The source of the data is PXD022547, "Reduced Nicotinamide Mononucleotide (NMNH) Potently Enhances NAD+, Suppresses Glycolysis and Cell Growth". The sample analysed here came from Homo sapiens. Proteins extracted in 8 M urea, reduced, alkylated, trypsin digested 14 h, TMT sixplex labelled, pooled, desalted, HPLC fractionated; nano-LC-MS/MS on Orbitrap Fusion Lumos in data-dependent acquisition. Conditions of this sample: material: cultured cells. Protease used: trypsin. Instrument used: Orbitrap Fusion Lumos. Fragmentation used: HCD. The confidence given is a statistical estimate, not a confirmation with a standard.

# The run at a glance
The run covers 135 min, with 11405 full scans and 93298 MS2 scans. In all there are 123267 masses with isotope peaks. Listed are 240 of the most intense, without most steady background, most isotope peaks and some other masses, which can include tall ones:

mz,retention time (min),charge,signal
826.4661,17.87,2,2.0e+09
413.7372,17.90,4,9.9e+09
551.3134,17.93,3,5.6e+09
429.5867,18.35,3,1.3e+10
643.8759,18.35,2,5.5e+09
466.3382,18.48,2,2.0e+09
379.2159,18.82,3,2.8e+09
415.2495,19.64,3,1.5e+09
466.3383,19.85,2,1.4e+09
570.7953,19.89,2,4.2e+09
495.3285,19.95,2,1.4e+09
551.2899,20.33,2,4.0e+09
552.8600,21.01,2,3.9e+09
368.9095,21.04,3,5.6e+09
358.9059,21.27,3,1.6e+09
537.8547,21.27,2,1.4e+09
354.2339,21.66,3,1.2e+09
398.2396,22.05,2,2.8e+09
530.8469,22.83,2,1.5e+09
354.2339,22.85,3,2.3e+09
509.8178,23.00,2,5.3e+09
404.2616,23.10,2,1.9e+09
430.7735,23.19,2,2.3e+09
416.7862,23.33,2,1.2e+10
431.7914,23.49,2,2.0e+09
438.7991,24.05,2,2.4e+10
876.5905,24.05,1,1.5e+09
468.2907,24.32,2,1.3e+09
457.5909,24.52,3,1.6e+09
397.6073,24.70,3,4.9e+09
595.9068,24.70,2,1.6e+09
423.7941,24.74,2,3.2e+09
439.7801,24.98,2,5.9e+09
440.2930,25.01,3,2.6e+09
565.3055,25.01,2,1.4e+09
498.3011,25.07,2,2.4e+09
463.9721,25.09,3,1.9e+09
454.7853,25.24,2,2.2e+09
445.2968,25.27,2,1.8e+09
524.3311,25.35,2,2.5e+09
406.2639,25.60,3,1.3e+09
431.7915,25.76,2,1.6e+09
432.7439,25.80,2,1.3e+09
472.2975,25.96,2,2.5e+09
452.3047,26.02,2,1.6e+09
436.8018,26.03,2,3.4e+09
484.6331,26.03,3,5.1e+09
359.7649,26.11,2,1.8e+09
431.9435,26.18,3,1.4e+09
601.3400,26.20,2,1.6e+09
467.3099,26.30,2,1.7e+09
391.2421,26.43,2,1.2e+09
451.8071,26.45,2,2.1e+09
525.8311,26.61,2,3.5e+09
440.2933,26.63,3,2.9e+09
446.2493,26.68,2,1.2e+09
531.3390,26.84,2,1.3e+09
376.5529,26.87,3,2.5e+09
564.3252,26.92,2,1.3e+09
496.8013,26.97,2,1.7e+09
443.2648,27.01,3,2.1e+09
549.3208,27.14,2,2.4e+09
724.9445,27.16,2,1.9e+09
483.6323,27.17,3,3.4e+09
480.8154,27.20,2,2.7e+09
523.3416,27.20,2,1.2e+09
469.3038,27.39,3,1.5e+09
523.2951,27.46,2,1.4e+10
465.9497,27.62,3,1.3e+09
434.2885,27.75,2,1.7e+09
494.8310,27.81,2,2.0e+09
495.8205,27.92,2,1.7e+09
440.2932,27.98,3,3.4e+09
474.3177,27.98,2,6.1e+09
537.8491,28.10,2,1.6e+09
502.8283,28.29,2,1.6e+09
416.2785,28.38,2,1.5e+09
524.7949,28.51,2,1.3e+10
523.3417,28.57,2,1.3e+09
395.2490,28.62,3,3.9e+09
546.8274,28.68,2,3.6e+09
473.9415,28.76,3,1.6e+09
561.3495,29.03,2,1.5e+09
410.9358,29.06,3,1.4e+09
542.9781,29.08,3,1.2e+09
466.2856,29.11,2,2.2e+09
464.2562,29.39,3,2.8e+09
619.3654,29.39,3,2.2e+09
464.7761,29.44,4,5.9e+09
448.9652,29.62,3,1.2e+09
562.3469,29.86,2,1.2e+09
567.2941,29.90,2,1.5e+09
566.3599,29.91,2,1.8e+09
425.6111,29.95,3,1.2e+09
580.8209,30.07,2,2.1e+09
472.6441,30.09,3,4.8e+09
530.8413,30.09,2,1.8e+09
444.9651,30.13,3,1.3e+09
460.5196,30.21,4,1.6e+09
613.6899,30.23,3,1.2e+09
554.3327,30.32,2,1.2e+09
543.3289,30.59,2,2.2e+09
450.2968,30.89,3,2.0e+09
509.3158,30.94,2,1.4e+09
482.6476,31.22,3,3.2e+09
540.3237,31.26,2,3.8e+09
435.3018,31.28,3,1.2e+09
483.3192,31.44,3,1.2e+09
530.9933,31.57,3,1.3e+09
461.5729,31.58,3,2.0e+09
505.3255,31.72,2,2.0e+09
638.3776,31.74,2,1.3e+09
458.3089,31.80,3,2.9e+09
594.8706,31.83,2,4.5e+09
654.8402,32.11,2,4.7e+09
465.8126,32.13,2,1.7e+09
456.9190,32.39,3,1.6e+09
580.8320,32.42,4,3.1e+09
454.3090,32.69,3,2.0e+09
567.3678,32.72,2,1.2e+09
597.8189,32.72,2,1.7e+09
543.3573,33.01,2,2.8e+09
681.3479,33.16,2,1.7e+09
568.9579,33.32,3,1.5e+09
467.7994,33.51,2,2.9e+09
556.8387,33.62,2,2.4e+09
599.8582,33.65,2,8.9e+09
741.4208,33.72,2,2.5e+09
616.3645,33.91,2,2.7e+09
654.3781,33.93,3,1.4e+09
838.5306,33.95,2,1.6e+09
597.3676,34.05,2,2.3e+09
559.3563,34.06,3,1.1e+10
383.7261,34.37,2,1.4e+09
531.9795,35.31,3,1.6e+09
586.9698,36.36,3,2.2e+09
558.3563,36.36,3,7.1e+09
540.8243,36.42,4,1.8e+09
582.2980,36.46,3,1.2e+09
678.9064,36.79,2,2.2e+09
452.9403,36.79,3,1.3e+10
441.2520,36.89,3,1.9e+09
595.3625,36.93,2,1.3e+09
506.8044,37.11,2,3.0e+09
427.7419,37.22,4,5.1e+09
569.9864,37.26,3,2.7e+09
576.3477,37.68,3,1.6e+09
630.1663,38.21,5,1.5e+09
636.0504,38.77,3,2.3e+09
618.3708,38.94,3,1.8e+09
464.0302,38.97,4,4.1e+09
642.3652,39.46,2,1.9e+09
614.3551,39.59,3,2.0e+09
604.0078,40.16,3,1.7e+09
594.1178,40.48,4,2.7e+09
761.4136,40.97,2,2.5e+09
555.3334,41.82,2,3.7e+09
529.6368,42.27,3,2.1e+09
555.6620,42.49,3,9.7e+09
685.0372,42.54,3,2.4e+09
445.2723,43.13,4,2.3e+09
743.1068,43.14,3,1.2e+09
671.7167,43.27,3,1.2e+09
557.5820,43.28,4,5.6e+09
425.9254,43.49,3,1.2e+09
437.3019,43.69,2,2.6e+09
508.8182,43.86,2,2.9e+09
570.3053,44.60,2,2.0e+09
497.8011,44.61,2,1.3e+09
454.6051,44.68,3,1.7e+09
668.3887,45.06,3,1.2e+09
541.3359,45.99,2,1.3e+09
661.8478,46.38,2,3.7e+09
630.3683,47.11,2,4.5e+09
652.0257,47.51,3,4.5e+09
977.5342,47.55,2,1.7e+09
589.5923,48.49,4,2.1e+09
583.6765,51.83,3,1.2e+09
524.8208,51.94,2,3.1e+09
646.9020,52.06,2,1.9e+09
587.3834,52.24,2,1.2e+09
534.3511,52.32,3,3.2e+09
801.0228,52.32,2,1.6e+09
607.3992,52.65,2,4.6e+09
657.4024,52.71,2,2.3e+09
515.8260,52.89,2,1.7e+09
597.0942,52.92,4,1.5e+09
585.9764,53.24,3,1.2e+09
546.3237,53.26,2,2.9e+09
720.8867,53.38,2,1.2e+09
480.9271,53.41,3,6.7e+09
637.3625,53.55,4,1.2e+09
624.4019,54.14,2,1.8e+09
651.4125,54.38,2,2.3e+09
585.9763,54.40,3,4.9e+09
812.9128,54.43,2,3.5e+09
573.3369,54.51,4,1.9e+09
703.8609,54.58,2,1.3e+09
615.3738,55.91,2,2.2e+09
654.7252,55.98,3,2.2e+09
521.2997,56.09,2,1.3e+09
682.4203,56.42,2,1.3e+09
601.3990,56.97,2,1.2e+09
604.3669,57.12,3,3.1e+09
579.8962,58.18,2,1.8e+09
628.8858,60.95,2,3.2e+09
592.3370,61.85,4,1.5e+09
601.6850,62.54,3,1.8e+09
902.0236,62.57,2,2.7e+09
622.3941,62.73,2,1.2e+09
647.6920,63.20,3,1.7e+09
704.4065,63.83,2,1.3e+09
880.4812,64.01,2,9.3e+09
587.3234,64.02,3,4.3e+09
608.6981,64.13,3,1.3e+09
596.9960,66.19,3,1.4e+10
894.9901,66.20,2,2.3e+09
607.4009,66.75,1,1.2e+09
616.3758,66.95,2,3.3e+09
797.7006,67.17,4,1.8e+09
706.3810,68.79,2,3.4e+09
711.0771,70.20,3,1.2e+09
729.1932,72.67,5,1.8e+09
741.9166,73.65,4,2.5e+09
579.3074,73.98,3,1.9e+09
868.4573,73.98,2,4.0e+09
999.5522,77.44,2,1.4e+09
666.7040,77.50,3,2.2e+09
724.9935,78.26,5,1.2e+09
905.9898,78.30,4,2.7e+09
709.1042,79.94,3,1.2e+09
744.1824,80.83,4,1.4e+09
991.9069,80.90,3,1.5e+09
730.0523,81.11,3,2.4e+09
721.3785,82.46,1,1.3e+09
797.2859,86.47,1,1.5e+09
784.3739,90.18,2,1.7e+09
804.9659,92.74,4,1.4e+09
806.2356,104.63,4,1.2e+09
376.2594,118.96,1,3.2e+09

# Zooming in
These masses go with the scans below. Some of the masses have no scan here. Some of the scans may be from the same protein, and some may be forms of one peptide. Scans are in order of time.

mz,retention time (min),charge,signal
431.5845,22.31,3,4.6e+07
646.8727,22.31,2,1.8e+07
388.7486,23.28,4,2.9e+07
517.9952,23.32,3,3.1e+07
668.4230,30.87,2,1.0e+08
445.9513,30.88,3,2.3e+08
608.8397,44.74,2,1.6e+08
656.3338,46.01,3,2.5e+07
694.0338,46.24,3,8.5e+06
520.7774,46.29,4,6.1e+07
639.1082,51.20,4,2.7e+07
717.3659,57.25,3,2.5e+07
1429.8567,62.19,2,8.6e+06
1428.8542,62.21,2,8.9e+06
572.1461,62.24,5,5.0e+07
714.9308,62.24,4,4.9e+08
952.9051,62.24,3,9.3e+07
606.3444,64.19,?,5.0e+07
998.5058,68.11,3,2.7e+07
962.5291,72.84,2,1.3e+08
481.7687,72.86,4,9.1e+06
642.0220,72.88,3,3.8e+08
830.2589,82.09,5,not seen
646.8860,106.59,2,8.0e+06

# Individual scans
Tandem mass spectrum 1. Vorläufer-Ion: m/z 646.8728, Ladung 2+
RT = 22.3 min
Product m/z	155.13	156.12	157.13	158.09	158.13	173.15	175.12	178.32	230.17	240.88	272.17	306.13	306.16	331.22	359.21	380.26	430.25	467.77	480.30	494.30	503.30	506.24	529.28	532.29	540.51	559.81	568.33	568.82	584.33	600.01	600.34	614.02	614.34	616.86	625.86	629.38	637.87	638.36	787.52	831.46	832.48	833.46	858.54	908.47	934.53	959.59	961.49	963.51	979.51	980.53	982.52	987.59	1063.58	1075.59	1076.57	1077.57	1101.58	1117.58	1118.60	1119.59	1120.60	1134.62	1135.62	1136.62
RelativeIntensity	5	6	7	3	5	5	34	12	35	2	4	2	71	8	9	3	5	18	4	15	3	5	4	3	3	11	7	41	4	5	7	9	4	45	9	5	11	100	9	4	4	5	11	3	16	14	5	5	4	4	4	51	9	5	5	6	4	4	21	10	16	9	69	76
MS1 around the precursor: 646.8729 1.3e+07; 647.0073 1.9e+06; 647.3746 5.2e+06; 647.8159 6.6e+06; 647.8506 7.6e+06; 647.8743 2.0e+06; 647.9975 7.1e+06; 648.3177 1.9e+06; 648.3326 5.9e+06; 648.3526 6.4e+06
First choice: (+229.16)-EAK(+229.16)AEMR
How sure: 0.98
Protein: Coatomer subunit delta (ARCN1, P48444)
Peak identities: 158.09 is y1-NH3, 175.12 is y1, 230.17 is intact tag, 306.16 is y2, 331.22 is a1, 359.21 is b1, 430.25 is b2, 467.77 is y6^2, 494.30 is b5^2, 506.24 is y4, 559.81 is b6^2, 629.38 is int. AK(+229.16)AE, 637.87 is parent-H2O^2, 638.36 is parent-NH3^2, 787.52 is b3, 858.54 is b4, 934.53 is y6, 959.59 is a5, 987.59 is b5

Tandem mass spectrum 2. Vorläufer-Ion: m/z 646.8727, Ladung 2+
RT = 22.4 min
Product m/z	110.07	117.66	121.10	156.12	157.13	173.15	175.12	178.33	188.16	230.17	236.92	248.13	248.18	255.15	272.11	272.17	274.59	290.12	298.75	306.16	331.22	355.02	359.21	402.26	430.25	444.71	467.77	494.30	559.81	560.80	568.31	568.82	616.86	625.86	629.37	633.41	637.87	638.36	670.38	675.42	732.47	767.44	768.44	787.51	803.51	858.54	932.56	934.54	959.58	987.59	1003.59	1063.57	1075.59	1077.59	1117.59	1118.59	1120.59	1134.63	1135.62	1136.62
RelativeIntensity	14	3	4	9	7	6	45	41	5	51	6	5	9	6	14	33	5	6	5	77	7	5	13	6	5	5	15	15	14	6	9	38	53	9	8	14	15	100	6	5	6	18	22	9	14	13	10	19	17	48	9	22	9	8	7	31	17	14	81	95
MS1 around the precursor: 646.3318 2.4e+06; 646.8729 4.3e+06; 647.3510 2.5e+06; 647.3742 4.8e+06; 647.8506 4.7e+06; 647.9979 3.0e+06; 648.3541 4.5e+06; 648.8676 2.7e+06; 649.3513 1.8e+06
Same precursor as scan 1 and at about the same time. Shared peaks include that scan's b4, b5, b5^2, b6^2, y1, y2, y6 and y6^2.
First choice: (+229.16)-EAK(+229.16)AEMR
How sure: 0.95
Protein: Coatomer subunit delta (ARCN1, P48444)
Peak identities: 175.12 is y1, 230.17 is intact tag, 306.16 is y2, 331.22 is a1, 359.21 is b1, 402.26 is a2, 430.25 is b2, 467.77 is y6^2, 494.30 is b5^2, 559.81 is b6^2, 637.87 is parent-H2O^2, 638.36 is parent-NH3^2, 787.51 is b3, 858.54 is b4, 934.54 is y6, 987.59 is b5

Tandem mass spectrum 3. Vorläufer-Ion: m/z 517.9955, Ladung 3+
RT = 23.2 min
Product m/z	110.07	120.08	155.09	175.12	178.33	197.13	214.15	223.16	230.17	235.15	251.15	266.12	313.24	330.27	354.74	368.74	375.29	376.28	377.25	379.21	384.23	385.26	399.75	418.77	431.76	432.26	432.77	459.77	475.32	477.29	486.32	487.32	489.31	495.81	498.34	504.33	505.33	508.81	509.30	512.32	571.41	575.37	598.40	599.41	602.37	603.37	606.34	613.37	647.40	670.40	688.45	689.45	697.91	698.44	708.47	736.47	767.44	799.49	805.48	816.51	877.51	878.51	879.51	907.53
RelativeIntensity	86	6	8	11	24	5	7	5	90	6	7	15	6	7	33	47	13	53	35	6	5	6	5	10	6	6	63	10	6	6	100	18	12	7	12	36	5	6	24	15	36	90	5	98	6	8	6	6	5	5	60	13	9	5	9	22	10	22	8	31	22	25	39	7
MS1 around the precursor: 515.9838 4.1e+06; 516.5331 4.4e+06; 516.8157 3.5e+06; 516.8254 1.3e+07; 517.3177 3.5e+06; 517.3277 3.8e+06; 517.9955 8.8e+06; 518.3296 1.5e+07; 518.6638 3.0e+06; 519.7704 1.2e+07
First choice: K(+229.16)QIHQIAQK(+229.16)
How sure: 0.90
Runners-up: (+229.16)-KQIHQIAQK(+229.16) (0.05)
Too few site-determining ions to place the modification firmly.
Protein: NF-kappa-B-repressing factor (NKRF, O15226)
Peak identities, assuming the first: 110.07 is immonium H, 223.16 is int. IH-CO, 230.17 is intact tag, 235.15 is b2-NH3^2, 251.15 is int. IH, 266.12 is int. HQ, 330.27 is a1, 368.74 is b4^2, 376.28 is y1, 379.21 is int. QIH, 432.77 is b5^2, 477.29 is y6^2, 486.32 is b2, 489.31 is b6^2, 504.33 is y2, 512.32 is parent-NH3^3, 571.41 is a3, 575.37 is y3, 599.41 is b3, 688.45 is y4, 708.47 is a4, 736.47 is b4, 799.49 is y5-NH3, 816.51 is y5

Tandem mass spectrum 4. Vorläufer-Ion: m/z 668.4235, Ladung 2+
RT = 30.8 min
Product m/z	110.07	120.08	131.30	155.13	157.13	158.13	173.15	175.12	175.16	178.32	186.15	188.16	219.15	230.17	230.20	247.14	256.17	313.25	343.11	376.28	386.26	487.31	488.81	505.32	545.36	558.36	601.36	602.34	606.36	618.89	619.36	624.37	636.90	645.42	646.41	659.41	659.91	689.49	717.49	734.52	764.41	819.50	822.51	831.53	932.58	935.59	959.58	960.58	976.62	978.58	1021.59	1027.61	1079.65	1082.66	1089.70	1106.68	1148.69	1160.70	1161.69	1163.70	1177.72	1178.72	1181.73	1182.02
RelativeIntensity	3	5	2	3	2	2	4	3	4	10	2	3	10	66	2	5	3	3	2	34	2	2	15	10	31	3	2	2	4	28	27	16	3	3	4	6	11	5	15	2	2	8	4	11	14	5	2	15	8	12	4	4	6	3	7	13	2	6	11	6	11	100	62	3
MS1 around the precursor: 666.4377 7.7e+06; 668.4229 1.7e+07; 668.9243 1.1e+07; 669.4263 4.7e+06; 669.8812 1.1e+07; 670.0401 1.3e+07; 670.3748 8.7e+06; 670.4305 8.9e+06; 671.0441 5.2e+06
First choice: VFLK(+229.16)NEK(+229.16)
How sure: 0.99
Protein: Inorganic pyrophosphatase (PPA1, Q15181)
Peak identities: 120.08 is immonium F, 219.15 is a2, 230.17 is intact tag, 247.14 is b2, 376.28 is y1, 487.31 is y2-H2O, 488.81 is y4^2, 505.32 is y2, 545.36 is y5^2, 601.36 is y3-H2O, 618.89 is y6^2, 619.36 is y3, 659.41 is parent-H2O^2, 659.91 is parent-NH3^2, 689.49 is a4, 717.49 is b4, 831.53 is b5, 932.58 is a6, 960.58 is b6, 976.62 is y4, 1089.70 is y5

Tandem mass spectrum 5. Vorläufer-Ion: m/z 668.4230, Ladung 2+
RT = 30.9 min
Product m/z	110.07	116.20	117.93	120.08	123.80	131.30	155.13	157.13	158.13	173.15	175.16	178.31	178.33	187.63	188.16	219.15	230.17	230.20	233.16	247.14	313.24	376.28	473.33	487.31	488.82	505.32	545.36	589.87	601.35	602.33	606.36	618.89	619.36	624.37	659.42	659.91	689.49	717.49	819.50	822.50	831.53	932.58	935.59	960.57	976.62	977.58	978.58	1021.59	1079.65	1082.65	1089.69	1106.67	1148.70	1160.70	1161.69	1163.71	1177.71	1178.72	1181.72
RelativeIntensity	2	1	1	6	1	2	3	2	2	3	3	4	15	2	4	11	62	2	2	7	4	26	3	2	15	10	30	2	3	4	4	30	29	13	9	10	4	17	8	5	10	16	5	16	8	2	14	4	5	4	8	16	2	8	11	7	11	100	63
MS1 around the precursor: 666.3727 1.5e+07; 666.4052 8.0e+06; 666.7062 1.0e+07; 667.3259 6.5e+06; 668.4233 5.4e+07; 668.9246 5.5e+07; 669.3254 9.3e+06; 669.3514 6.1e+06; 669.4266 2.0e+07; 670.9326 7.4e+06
Same precursor as scan 4 and at about the same time. Recurring here: that scan's y1, y2, y3, y4, y4^2, y5, y5^2 and y6^2.
First choice: VFLK(+229.16)NEK(+229.16)
How sure: 0.99
Protein: Inorganic pyrophosphatase (PPA1, Q15181)
Peak identities: 120.08 is immonium F, 219.15 is a2, 230.17 is intact tag, 247.14 is b2, 376.28 is y1, 487.31 is y2-H2O, 488.82 is y4^2, 505.32 is y2, 545.36 is y5^2, 601.35 is y3-H2O, 602.33 is y3-NH3, 618.89 is y6^2, 619.36 is y3, 659.42 is parent-H2O^2, 659.91 is parent-NH3^2, 689.49 is a4, 717.49 is b4, 831.53 is b5, 932.58 is a6, 960.57 is b6, 976.62 is y4, 1089.69 is y5

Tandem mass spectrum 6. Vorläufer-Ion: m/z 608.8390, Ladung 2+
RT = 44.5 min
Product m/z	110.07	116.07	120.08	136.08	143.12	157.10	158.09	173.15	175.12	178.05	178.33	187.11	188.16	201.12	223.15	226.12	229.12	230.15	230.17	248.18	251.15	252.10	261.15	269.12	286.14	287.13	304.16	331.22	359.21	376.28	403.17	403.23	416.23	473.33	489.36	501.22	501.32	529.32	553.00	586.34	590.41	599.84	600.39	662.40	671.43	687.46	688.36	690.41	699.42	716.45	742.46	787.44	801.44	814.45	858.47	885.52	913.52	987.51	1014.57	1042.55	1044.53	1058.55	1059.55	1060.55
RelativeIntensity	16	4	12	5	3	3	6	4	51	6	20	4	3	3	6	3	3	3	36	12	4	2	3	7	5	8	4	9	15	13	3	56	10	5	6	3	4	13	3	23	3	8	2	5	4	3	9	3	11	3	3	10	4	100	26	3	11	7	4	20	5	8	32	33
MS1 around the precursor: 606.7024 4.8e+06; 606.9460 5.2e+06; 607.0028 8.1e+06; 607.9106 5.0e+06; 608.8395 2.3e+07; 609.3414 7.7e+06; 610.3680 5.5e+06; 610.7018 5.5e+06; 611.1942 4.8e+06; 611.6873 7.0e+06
First choice: (+229.16)-EGLGLDVER
How sure: 0.99
Protein: NF-kappa-B-repressing factor (NKRF, O15226)
Peak identities: 158.09 is y1-NH3, 175.12 is y1, 201.12 is int. LD-CO, 229.12 is int. LD, 230.17 is intact tag, 286.14 is int. GLD, 287.13 is y2-NH3, 304.16 is y2, 331.22 is a1, 359.21 is b1, 403.23 is y3, 416.23 is b2, 501.22 is y4-NH3, 501.32 is a3, 529.32 is b3, 586.34 is b4, 599.84 is parent-H2O^2, 671.43 is a5, 688.36 is y6, 699.42 is b5, 801.44 is y7, 814.45 is b6, 858.47 is y8, 913.52 is b7, 1014.57 is a8, 1042.55 is b8

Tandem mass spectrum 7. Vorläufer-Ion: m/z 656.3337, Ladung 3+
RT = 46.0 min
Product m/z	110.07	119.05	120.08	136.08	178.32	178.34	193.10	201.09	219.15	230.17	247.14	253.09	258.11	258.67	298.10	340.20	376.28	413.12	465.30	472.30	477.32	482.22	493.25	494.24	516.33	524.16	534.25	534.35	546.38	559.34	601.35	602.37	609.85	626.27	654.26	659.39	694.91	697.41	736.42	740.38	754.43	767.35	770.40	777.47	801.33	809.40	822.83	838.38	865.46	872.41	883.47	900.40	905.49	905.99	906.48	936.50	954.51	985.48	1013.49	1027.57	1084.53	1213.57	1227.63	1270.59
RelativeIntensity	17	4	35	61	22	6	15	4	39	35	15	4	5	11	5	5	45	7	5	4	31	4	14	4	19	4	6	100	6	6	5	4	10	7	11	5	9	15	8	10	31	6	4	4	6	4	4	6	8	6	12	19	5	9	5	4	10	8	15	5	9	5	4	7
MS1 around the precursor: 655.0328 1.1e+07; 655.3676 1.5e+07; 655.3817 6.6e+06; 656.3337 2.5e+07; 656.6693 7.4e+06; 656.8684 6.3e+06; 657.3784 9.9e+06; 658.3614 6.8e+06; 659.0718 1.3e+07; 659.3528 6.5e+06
First choice: VFLQDHC(+57.02)LAEGYGTK(+229.16)
How sure: 0.99
Protein: NF-kappa-B-repressing factor (NKRF, O15226)
Peak identities: 110.07 is immonium H, 120.08 is immonium F, 136.08 is immonium Y, 201.09 is int. AE, 219.15 is a2, 230.17 is intact tag, 247.14 is b2, 253.09 is int. DH, 258.11 is int. AEG, 258.67 is y3-H2O^2, 298.10 is int. HC(+57.02), 340.20 is y4-H2O^2, 376.28 is y1, 413.12 is int. DHC(+57.02), 477.32 is y2, 482.22 is int. HC(+57.02)LA, 494.24 is int. LQDH, 516.33 is y3-H2O, 534.25 is b9-NH3^2, 534.35 is y3, 697.41 is y4, 736.42 is y5-H2O, 740.38 is b6, 754.43 is y5, 865.46 is y6-H2O, 872.41 is a7, 883.47 is y6, 900.40 is b7, 936.50 is y7-H2O, 954.51 is y7, 1013.49 is b8, 1084.53 is b9, 1213.57 is b10, 1227.63 is y9, 1270.59 is b11

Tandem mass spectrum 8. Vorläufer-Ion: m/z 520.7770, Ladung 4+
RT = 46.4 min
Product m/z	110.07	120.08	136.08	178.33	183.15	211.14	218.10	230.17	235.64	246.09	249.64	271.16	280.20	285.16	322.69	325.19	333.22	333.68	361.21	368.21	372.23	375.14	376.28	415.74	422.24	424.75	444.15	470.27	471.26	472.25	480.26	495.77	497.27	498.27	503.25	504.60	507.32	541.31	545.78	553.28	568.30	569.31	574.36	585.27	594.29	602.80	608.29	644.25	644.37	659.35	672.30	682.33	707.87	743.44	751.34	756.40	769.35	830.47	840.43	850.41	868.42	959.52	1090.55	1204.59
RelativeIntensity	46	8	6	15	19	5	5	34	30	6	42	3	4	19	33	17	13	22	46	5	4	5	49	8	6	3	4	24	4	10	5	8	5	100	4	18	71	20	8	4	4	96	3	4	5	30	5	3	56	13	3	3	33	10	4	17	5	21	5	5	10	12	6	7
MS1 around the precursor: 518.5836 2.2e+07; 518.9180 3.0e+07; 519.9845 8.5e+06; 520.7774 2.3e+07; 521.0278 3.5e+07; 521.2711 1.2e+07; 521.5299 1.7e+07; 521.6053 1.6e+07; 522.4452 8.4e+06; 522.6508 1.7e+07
First choice: (+229.16)-MHAPPINMESVHMK(+229.16)
How sure: 0.99
Protein: Coatomer subunit delta (ARCN1, P48444)
Peak identities: 110.07 is immonium H, 183.15 is int. PI-CO, 211.14 is int. PI, 218.10 is int. NM-CO, 230.17 is intact tag, 246.09 is int. NM, 249.64 is b2^2, 285.16 is b3^2, 322.69 is y3^2, 325.19 is int. PIN, 333.22 is a1, 333.68 is b4^2, 361.21 is b1, 372.23 is y4^2, 375.14 is int. NME, 376.28 is y1, 415.74 is y5^2, 422.24 is int. PPIN, 470.27 is a2, 471.26 is y6-H2O^2, 472.25 is y10^3, 480.26 is y6^2, 495.77 is b7^2, 498.27 is b2, 504.60 is y11^3, 507.32 is y2, 541.31 is a3, 545.78 is y7^2, 553.28 is int. PPINM, 569.31 is b3, 585.27 is int. PINME, 594.29 is y8-NH3^2, 602.80 is y8^2, 644.37 is y3, 659.35 is y9^2, 672.30 is int. PINMES, 707.87 is y10^2, 743.44 is y4, 756.40 is y11^2, 830.47 is y5, 959.52 is y6, 1090.55 is y7, 1204.59 is y8

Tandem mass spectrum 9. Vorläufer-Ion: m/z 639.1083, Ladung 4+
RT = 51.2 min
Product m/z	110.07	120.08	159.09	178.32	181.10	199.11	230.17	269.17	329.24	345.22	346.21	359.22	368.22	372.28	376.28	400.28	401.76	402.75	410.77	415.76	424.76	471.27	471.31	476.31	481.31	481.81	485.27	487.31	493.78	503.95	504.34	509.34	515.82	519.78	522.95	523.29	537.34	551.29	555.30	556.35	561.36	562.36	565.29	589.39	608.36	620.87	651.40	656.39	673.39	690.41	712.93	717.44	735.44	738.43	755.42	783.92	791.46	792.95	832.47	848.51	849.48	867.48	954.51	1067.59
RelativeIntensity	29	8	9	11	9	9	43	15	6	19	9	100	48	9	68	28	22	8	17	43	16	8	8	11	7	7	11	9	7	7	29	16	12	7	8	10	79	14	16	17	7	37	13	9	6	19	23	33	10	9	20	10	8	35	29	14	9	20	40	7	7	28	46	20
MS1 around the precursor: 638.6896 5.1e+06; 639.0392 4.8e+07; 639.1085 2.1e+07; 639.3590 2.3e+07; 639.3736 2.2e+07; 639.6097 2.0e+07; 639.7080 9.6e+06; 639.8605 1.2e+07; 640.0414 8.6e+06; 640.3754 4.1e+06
First choice: (+229.16)-VFLQDHC(+57.02)LAEGYGTK(+229.16)K(+229.16)
How sure: 0.99
Protein: NF-kappa-B-repressing factor (NKRF, O15226)
Peak identities: 110.07 is immonium H, 120.08 is immonium F, 230.17 is intact tag, 329.24 is b1, 376.28 is y1, 476.31 is b2, 485.27 is b6^2, 556.35 is y6^2, 565.29 is b7^2, 589.39 is b3, 620.87 is y7^2, 656.39 is y8^2, 712.93 is y9^2, 792.95 is y10^2, 832.47 is b5
Likely co-fragmented peptide: (+229.16)-GIHPTIISESFQK(+229.16) (3+, m/z 639.04): 400.28 is b2, 504.34 is y2, 537.34 is b3, 651.40 is y3, 735.44 is b5, 738.43 is y4, 848.51 is b6, 867.48 is y5, 954.51 is y6, 1067.59 is y7

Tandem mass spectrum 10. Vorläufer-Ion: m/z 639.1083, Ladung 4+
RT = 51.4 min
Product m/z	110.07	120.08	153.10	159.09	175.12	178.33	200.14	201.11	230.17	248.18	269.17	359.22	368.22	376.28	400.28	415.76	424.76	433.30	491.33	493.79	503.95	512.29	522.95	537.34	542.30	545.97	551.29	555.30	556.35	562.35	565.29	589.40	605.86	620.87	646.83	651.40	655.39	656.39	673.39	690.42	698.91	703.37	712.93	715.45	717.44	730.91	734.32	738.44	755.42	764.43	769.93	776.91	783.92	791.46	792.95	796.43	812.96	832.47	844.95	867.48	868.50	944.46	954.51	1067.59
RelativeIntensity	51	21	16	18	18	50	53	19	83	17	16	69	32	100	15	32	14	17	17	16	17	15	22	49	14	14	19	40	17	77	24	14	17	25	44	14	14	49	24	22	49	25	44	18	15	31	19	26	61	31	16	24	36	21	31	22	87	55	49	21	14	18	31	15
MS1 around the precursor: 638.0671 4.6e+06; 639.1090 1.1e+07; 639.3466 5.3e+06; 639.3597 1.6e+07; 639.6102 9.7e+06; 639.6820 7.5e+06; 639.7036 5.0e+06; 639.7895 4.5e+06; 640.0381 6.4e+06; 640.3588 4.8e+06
The same precursor as scan 9 and at about the same time. Shared peaks include that scan's b5, b7^2, y1, y6^2, y7^2, y8^2, y9^2 and y10^2.
First choice: (+229.16)-VFLQDHC(+57.02)LAEGYGTK(+229.16)K(+229.16)
How sure: 0.99
Protein: NF-kappa-B-repressing factor (NKRF, O15226)
Peak identities: 110.07 is immonium H, 120.08 is immonium F, 230.17 is intact tag, 376.28 is y1, 556.35 is y6^2, 565.29 is b7^2, 589.40 is b3, 620.87 is y7^2, 656.39 is y8^2, 712.93 is y9^2, 717.44 is b4, 792.95 is y10^2, 832.47 is b5
Likely co-fragmented peptide: (+229.16)-GIHPTIISESFQK(+229.16) (3+, m/z 639.04): 400.28 is b2, 537.34 is b3, 651.40 is y3, 738.44 is y4, 867.48 is y5, 954.51 is y6, 1067.59 is y7

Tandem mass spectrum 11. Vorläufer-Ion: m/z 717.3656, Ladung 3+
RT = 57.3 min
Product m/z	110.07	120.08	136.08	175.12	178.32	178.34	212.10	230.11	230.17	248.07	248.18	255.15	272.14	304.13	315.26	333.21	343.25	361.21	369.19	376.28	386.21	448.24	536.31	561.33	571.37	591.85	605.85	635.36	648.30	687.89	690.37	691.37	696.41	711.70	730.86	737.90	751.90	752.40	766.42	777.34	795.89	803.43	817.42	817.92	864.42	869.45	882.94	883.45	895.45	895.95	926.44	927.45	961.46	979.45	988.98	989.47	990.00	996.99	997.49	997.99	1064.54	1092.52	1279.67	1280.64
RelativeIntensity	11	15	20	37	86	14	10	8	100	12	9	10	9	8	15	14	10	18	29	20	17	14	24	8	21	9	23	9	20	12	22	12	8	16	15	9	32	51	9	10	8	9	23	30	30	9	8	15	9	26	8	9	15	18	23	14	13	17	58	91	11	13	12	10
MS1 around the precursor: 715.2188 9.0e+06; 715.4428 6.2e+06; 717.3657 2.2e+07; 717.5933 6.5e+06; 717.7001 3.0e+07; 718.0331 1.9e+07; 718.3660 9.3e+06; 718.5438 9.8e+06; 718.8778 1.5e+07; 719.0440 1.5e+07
First choice: (+229.16)-MSIEYK(+229.16)YEMMPNR
How sure: 0.99
Protein: NF-kappa-B-repressing factor (NKRF, O15226)
Peak identities: 136.08 is immonium Y, 175.12 is y1, 230.17 is intact tag, 272.14 is y2-NH3, 333.21 is a1, 361.21 is b1, 369.19 is y3-NH3, 386.21 is y3, 448.24 is b2, 561.33 is b3, 605.85 is b6^2, 648.30 is y5, 690.37 is b4, 711.70 is parent-NH3^3, 730.86 is y9^2, 751.90 is b8^2, 752.40 is b8^2 M+1, 777.34 is y6, 817.42 is b9^2, 817.92 is b9^2 M+1, 882.94 is b10^2, 895.45 is y12^2, 1280.64 is y8-NH3

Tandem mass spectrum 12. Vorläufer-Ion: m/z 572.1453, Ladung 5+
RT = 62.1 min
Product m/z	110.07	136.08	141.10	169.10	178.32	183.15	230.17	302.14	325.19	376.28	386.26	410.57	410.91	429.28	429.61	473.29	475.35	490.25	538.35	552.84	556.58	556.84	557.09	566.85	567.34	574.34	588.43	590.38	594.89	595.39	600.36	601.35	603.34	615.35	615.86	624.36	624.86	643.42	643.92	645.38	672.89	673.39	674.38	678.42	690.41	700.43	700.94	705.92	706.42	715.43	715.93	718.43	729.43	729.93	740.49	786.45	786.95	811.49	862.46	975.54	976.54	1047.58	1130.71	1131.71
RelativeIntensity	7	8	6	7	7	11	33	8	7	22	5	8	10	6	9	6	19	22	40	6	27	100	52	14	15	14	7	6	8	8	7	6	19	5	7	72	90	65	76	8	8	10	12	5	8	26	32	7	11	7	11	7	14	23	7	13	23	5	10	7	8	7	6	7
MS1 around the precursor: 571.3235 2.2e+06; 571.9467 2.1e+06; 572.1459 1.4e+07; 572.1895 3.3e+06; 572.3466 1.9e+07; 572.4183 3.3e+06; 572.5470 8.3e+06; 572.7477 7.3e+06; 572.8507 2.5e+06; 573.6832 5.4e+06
First choice: (+229.16)-MEIATK(+229.16)DPLNPIK(+229.16)QDVK(+229.16)
How sure: 0.99
Protein: Inorganic pyrophosphatase (PPA1, Q15181)
Peak identities: 230.17 is intact tag, 325.19 is int. PLN, 376.28 is y1, 429.28 is y7^3, 429.61 is y7^3 M+1, 475.35 is y2, 490.25 is b2, 538.35 is y5^2, 566.85 is b6^2, 574.34 is int. TK(+229.16)D, 590.38 is y3, 594.89 is y6^2, 595.39 is y6^2 M+1, 601.35 is int. K(+229.16)QD, 603.34 is b3, 615.35 is b7-H2O^2, 615.86 is b7-H2O^2 M+1, 624.36 is b7^2, 624.86 is b7^2 M+1, 643.42 is y7^2, 643.92 is y7^2 M+1, 645.38 is int. ATK(+229.16)D, 672.89 is b8^2, 673.39 is b8^2 M+1, 674.38 is b4, 700.43 is y8^2, 700.94 is y8^2 M+1, 718.43 is y4, 729.43 is b9^2, 729.93 is b9^2 M+1, 786.45 is b10^2, 786.95 is b10^2 M+1, 811.49 is int. PIK(+229.16)QD

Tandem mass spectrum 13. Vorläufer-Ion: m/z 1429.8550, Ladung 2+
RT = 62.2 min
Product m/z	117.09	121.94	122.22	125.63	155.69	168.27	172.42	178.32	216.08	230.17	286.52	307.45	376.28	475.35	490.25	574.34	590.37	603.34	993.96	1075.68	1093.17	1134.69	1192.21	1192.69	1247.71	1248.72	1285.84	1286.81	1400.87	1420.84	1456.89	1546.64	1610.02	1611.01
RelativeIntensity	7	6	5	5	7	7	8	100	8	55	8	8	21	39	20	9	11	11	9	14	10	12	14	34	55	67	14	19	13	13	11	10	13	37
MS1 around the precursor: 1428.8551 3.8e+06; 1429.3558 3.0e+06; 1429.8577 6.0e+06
First choice: (+229.16)-MEIATK(+229.16)DPLNPIK(+229.16)QDVK(+229.16) as its M+2 isotope
How sure: 0.95
Protein: Inorganic pyrophosphatase (PPA1, Q15181)
Peak identities: 230.17 is intact tag, 376.28 is y1, 475.35 is y2, 490.25 is b2, 574.34 is int. TK(+229.16)D, 590.37 is y3, 603.34 is b3, 1075.68 is y5, 1247.71 is b7, 1248.72 is b7 M+1, 1285.84 is y7, 1610.02 is y10, 1611.01 is y10 M+1

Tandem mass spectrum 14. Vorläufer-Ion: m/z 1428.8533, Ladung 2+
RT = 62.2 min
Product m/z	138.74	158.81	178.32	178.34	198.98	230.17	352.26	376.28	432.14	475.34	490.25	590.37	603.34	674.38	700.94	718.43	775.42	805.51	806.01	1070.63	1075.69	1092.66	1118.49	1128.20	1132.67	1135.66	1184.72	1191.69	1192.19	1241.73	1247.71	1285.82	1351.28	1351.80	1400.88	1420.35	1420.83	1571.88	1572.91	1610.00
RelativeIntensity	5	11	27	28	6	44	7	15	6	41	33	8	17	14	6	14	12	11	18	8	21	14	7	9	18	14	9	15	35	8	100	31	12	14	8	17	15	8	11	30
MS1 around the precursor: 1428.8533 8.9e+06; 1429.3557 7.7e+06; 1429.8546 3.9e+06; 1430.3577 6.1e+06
The same neutral mass as scan 12, at another charge and at about the same time. Shared peaks include that scan's b2, b3, b4, y1, y2, y3 and y4.
First choice: (+229.16)-MEIATK(+229.16)DPLNPIK(+229.16)QDVK(+229.16)
How sure: 0.99
Protein: Inorganic pyrophosphatase (PPA1, Q15181)
Peak identities: 230.17 is intact tag, 376.28 is y1, 475.34 is y2, 490.25 is b2, 590.37 is y3, 603.34 is b3, 674.38 is b4, 718.43 is y4, 775.42 is b5, 805.51 is y10^2, 806.01 is y10^2 M+1, 1075.69 is y5, 1132.67 is b6, 1191.69 is b15^2, 1192.19 is b15^2 M+1, 1247.71 is b7, 1285.82 is y7, 1420.35 is parent-NH3^2, 1571.88 is b10, 1610.00 is y10

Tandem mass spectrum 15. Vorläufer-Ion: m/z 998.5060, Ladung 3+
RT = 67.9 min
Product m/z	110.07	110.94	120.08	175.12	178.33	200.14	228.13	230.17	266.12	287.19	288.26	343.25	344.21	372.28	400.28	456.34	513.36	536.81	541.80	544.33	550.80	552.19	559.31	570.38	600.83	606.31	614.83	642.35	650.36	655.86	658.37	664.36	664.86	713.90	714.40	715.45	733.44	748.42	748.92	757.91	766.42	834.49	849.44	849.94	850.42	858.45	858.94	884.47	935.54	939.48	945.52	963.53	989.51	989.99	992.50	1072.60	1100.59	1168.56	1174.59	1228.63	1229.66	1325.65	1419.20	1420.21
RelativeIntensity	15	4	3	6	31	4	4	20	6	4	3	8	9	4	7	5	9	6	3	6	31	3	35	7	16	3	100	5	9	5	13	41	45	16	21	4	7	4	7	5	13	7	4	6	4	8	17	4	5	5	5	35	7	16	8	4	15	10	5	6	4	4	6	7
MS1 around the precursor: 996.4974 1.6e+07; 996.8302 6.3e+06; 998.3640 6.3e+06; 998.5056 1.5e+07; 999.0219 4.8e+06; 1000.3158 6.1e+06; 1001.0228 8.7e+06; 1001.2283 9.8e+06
First choice: (+229.16)-NLSNPEMTSGSDK(+229.16)INYTYMLTR
How sure: 0.90
Protein: NF-kappa-B-repressing factor (NKRF, O15226)
Peak identities: 175.12 is y1, 230.17 is intact tag, 344.21 is b1, 544.33 is b3, 658.37 is b4, 757.91 is y10-NH3^2, 766.42 is y10^2, 858.45 is y12-H2O^2, 858.94 is y12-NH3^2, 884.47 is b6, 939.48 is y14^2, 989.99 is y15^2, 992.50 is parent-H2O^3, 1168.56 is y18^2, 1174.59 is y9, 1228.63 is b18-H2O^2, 1325.65 is y21^2

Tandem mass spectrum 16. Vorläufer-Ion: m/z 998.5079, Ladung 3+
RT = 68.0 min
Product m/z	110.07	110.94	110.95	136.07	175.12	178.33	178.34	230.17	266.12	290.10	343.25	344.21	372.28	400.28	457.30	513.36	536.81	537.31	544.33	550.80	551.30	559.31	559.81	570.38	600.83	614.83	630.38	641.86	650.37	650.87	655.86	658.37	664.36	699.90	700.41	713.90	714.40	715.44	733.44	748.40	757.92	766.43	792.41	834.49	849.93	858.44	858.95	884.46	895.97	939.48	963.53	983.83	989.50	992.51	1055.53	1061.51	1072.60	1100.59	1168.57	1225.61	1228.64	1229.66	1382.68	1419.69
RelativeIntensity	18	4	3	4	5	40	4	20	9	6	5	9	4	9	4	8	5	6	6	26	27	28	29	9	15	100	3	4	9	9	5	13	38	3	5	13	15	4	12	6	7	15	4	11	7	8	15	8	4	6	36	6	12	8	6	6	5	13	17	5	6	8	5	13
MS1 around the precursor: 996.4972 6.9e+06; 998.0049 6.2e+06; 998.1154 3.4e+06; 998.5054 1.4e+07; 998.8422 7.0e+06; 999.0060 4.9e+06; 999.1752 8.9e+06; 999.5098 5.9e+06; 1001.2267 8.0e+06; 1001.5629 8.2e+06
The same precursor as scan 15 and at about the same time. Shared peaks include that scan's b1, b3, b4, b6, y1, y10^2, y14^2 and y18^2.
First choice: (+229.16)-NLSNPEMTSGSDK(+229.16)INYTYMLTR
How sure: 0.90
Protein: NF-kappa-B-repressing factor (NKRF, O15226)
Peak identities: 136.07 is immonium Y, 175.12 is y1, 230.17 is intact tag, 344.21 is b1, 544.33 is b3, 630.38 is a4, 658.37 is b4, 757.92 is y10-NH3^2, 766.43 is y10^2, 858.95 is y12-NH3^2, 884.46 is b6, 895.97 is y13^2, 939.48 is y14^2, 992.51 is parent-H2O^3, 1055.53 is y16^2, 1061.51 is y8, 1168.57 is y18^2

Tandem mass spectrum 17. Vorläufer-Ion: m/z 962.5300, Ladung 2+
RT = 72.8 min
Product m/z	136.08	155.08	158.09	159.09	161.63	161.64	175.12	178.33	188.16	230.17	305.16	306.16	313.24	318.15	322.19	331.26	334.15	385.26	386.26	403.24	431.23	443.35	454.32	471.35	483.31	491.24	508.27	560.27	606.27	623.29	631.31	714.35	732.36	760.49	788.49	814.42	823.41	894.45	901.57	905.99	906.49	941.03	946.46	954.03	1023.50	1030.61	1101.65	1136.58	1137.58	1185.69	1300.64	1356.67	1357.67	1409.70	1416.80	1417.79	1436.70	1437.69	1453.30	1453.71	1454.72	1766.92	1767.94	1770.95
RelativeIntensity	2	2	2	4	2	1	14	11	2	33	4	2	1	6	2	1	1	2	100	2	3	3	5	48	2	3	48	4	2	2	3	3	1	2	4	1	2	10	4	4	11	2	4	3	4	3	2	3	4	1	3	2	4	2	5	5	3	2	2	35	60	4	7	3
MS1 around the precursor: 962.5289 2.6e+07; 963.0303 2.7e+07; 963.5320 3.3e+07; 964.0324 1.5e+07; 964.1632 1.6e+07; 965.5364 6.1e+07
First choice: LK(+229.16)PGYLEATVDWFR
How sure: 0.99
Protein: Inorganic pyrophosphatase (PPA1, Q15181)
Peak identities: 136.08 is immonium Y, 155.08 is int. PG, 158.09 is y1-NH3, 159.09 is immonium W, 175.12 is y1, 230.17 is intact tag, 305.16 is y2-NH3, 306.16 is int. WF-CO, 318.15 is int. PGY, 322.19 is y2, 334.15 is int. WF, 431.23 is int. PGYL, 443.35 is a2, 454.32 is b2-NH3, 471.35 is b2, 491.24 is y3-NH3, 508.27 is y3, 560.27 is y9-NH3^2, 606.27 is y4-NH3, 623.29 is y4, 631.31 is int. PGYLEA, 760.49 is a5, 788.49 is b5, 823.41 is y6, 894.45 is y7, 901.57 is b6, 905.99 is y13^2, 954.03 is parent-NH3^2, 1023.50 is y8, 1030.61 is b7, 1101.65 is b8, 1136.58 is y9, 1137.58 is y9 M+1, 1356.67 is y11, 1416.80 is b11, 1417.79 is b11 M+1, 1436.70 is y12-NH3, 1453.71 is y12, 1454.72 is y12 M+1

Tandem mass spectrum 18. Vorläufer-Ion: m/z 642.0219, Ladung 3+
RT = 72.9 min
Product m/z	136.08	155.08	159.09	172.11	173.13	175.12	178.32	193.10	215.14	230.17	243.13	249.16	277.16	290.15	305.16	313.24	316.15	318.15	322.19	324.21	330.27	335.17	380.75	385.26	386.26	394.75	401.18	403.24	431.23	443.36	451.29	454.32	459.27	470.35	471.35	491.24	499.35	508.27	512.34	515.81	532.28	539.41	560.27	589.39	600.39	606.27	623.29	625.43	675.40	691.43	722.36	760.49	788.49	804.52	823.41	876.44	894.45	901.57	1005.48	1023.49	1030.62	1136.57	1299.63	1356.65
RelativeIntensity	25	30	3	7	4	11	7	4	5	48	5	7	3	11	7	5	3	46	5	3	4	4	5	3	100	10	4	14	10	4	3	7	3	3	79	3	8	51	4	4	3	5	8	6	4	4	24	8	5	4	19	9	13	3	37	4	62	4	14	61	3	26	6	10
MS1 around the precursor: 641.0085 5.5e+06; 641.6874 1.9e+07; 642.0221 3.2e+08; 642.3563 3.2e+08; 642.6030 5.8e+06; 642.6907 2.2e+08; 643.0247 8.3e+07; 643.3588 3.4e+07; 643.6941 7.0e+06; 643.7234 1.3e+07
The same neutral mass as scan 17, in a different charge state and at about the same time. The peaks in common include that scan's y2, y3, y4, y6, y7, y8, y9 and y11.
First choice: LK(+229.16)PGYLEATVDWFR
How sure: 0.99
Protein: Inorganic pyrophosphatase (PPA1, Q15181)
Peak identities: 136.08 is immonium Y, 155.08 is int. PG, 159.09 is immonium W, 175.12 is y1, 215.14 is int. LE-CO, 230.17 is intact tag, 243.13 is int. LE, 249.16 is int. YL-CO, 277.16 is int. YL, 305.16 is y2-NH3, 316.15 is int. TVD, 318.15 is int. PGY, 322.19 is y2, 394.75 is b5^2, 401.18 is int. VDW, 431.23 is int. PGYL, 443.36 is a2, 451.29 is b6^2, 454.32 is b2-NH3, 471.35 is b2, 491.24 is y3-NH3, 508.27 is y3, 512.34 is int. K(+229.16)PG, 515.81 is b7^2, 560.27 is y9-NH3^2, 606.27 is y4-NH3, 623.29 is y4, 625.43 is b4, 675.40 is int. K(+229.16)PGY, 722.36 is y5, 760.49 is a5, 788.49 is b5, 823.41 is y6, 876.44 is y7-H2O, 894.45 is y7, 901.57 is b6, 1005.48 is y8-H2O, 1023.49 is y8, 1030.62 is b7, 1136.57 is y9, 1299.63 is y10, 1356.65 is y11

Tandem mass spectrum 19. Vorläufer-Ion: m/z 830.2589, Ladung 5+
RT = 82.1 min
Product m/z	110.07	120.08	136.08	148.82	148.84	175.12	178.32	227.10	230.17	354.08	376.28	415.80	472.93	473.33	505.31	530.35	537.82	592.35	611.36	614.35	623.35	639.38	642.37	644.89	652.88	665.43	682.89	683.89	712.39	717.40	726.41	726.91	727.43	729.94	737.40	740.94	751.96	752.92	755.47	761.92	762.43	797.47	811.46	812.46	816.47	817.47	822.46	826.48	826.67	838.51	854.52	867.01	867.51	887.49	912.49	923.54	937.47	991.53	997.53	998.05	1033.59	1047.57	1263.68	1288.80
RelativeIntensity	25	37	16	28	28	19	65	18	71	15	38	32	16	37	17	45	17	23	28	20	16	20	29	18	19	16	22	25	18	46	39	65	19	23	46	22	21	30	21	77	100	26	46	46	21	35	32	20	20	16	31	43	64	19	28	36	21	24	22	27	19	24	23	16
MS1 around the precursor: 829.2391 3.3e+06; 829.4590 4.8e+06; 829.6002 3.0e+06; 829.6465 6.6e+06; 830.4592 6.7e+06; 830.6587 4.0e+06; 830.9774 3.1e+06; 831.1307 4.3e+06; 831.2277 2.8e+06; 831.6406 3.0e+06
First choice: (+229.16)-K(+229.16)APGFGGFGSSAVSGGSTAAM(+15.99)ITETIIETDK(+229.16)PK(+229.16) as its M+2 isotope
How sure: 0.90
Protein: Coatomer subunit delta (ARCN1, P48444)
Peak identities: 120.08 is immonium F, 230.17 is intact tag, 376.28 is y1, 415.80 is y3^2, 473.33 is y2, 639.38 is b9^2, 644.89 is y7^2, 682.89 is b10^2, 717.40 is b11-H2O^2, 726.41 is b11^2, 726.91 is b11^2 M+1, 751.96 is y9^2, 752.92 is b12-H2O^2, 761.92 is b12^2, 762.43 is b12^2 M+1, 811.46 is b13^2, 816.47 is y10^2, 867.01 is y11^2, 867.51 is y11^2 M+1, 923.54 is y12^2, 997.53 is b18-NH3^2, 1288.80 is y7

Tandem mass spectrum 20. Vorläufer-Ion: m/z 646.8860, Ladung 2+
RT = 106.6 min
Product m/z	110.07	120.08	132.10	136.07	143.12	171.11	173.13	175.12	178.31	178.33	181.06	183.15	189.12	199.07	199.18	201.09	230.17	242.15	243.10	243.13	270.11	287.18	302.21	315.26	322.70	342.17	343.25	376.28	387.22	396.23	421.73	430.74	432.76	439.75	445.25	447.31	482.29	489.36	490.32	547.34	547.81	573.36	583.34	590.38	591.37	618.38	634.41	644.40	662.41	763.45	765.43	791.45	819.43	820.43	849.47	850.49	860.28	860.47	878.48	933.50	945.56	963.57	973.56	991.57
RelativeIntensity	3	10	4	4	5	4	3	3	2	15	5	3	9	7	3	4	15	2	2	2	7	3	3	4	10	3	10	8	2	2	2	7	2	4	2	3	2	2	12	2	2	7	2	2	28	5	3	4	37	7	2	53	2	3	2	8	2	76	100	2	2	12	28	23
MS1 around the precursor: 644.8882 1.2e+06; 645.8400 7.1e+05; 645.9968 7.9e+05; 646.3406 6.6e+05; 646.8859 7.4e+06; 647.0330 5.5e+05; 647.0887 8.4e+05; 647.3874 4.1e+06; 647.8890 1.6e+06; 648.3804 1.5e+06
First choice: (+229.16)-LFTAESLIGL
How sure: 0.99
Protein: Coatomer subunit delta (ARCN1, P48444)
Peak identities: 120.08 is immonium F, 132.10 is y1, 171.11 is y2-H2O, 189.12 is y2, 201.09 is int. AE, 230.17 is intact tag, 302.21 is y3, 315.26 is a1, 343.25 is b1, 490.32 is b2, 573.36 is b3-H2O, 591.37 is b3, 634.41 is a4, 644.40 is b4-H2O, 662.41 is b4, 763.45 is a5, 791.45 is b5, 850.49 is a6, 860.47 is b6-H2O, 878.48 is b6, 963.57 is a7, 973.56 is b7-H2O, 991.57 is b7

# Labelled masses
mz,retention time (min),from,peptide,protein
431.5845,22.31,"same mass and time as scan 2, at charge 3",(+229.16)-EAK(+229.16)AEMR,ARCN1
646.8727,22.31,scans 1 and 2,(+229.16)-EAK(+229.16)AEMR,ARCN1
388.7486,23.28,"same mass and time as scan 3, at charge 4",K(+229.16)QIHQIAQK(+229.16) (site uncertain),NKRF
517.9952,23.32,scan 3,K(+229.16)QIHQIAQK(+229.16) (site uncertain),NKRF
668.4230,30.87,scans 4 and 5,VFLK(+229.16)NEK(+229.16),PPA1
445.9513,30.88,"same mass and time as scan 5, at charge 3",VFLK(+229.16)NEK(+229.16),PPA1
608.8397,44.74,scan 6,(+229.16)-EGLGLDVER,NKRF
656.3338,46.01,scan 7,VFLQDHC(+57.02)LAEGYGTK(+229.16),NKRF
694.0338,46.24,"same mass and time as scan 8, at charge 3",(+229.16)-MHAPPINMESVHMK(+229.16),ARCN1
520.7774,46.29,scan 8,(+229.16)-MHAPPINMESVHMK(+229.16),ARCN1
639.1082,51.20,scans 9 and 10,(+229.16)-VFLQDHC(+57.02)LAEGYGTK(+229.16)K(+229.16),NKRF
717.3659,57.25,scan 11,(+229.16)-MSIEYK(+229.16)YEMMPNR,NKRF
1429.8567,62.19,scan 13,(+229.16)-MEIATK(+229.16)DPLNPIK(+229.16)QDVK(+229.16) as its M+2 isotope,PPA1
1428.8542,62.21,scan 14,(+229.16)-MEIATK(+229.16)DPLNPIK(+229.16)QDVK(+229.16),PPA1
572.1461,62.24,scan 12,(+229.16)-MEIATK(+229.16)DPLNPIK(+229.16)QDVK(+229.16),PPA1
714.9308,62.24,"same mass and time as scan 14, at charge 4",(+229.16)-MEIATK(+229.16)DPLNPIK(+229.16)QDVK(+229.16),PPA1
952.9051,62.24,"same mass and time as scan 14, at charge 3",(+229.16)-MEIATK(+229.16)DPLNPIK(+229.16)QDVK(+229.16),PPA1
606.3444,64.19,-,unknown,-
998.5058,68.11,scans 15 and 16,(+229.16)-NLSNPEMTSGSDK(+229.16)INYTYMLTR,NKRF
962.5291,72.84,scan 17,LK(+229.16)PGYLEATVDWFR,PPA1
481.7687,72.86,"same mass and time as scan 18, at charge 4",LK(+229.16)PGYLEATVDWFR,PPA1
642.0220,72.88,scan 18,LK(+229.16)PGYLEATVDWFR,PPA1
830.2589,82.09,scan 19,(+229.16)-K(+229.16)APGFGGFGSSAVSGGSTAAM(+15.99)ITETIIETDK(+229.16)PK(+229.16) as its M+2 isotope,ARCN1
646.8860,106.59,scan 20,(+229.16)-LFTAESLIGL,ARCN1

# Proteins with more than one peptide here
- Scans 1, 2, 8, 19 and 20: 4 peptides of Coatomer subunit delta (ARCN1, P48444). These scans cover residues 154-160, 179-211, 264-277 and 337-346 of its 511 residues.
- Scans 3, 6, 7, 9, 10, 11, 15 and 16: 6 peptides of NF-kappa-B-repressing factor (NKRF, O15226). These scans cover residues 184-205, 362-374, 380-395, 589-597 and 634-642 of its 690 residues.
- Scans 4, 5, 12, 13, 14, 17 and 18: 3 peptides of Inorganic pyrophosphatase (PPA1, Q15181). These scans cover residues 19-25, 58-74 and 178-191 of its 289 residues.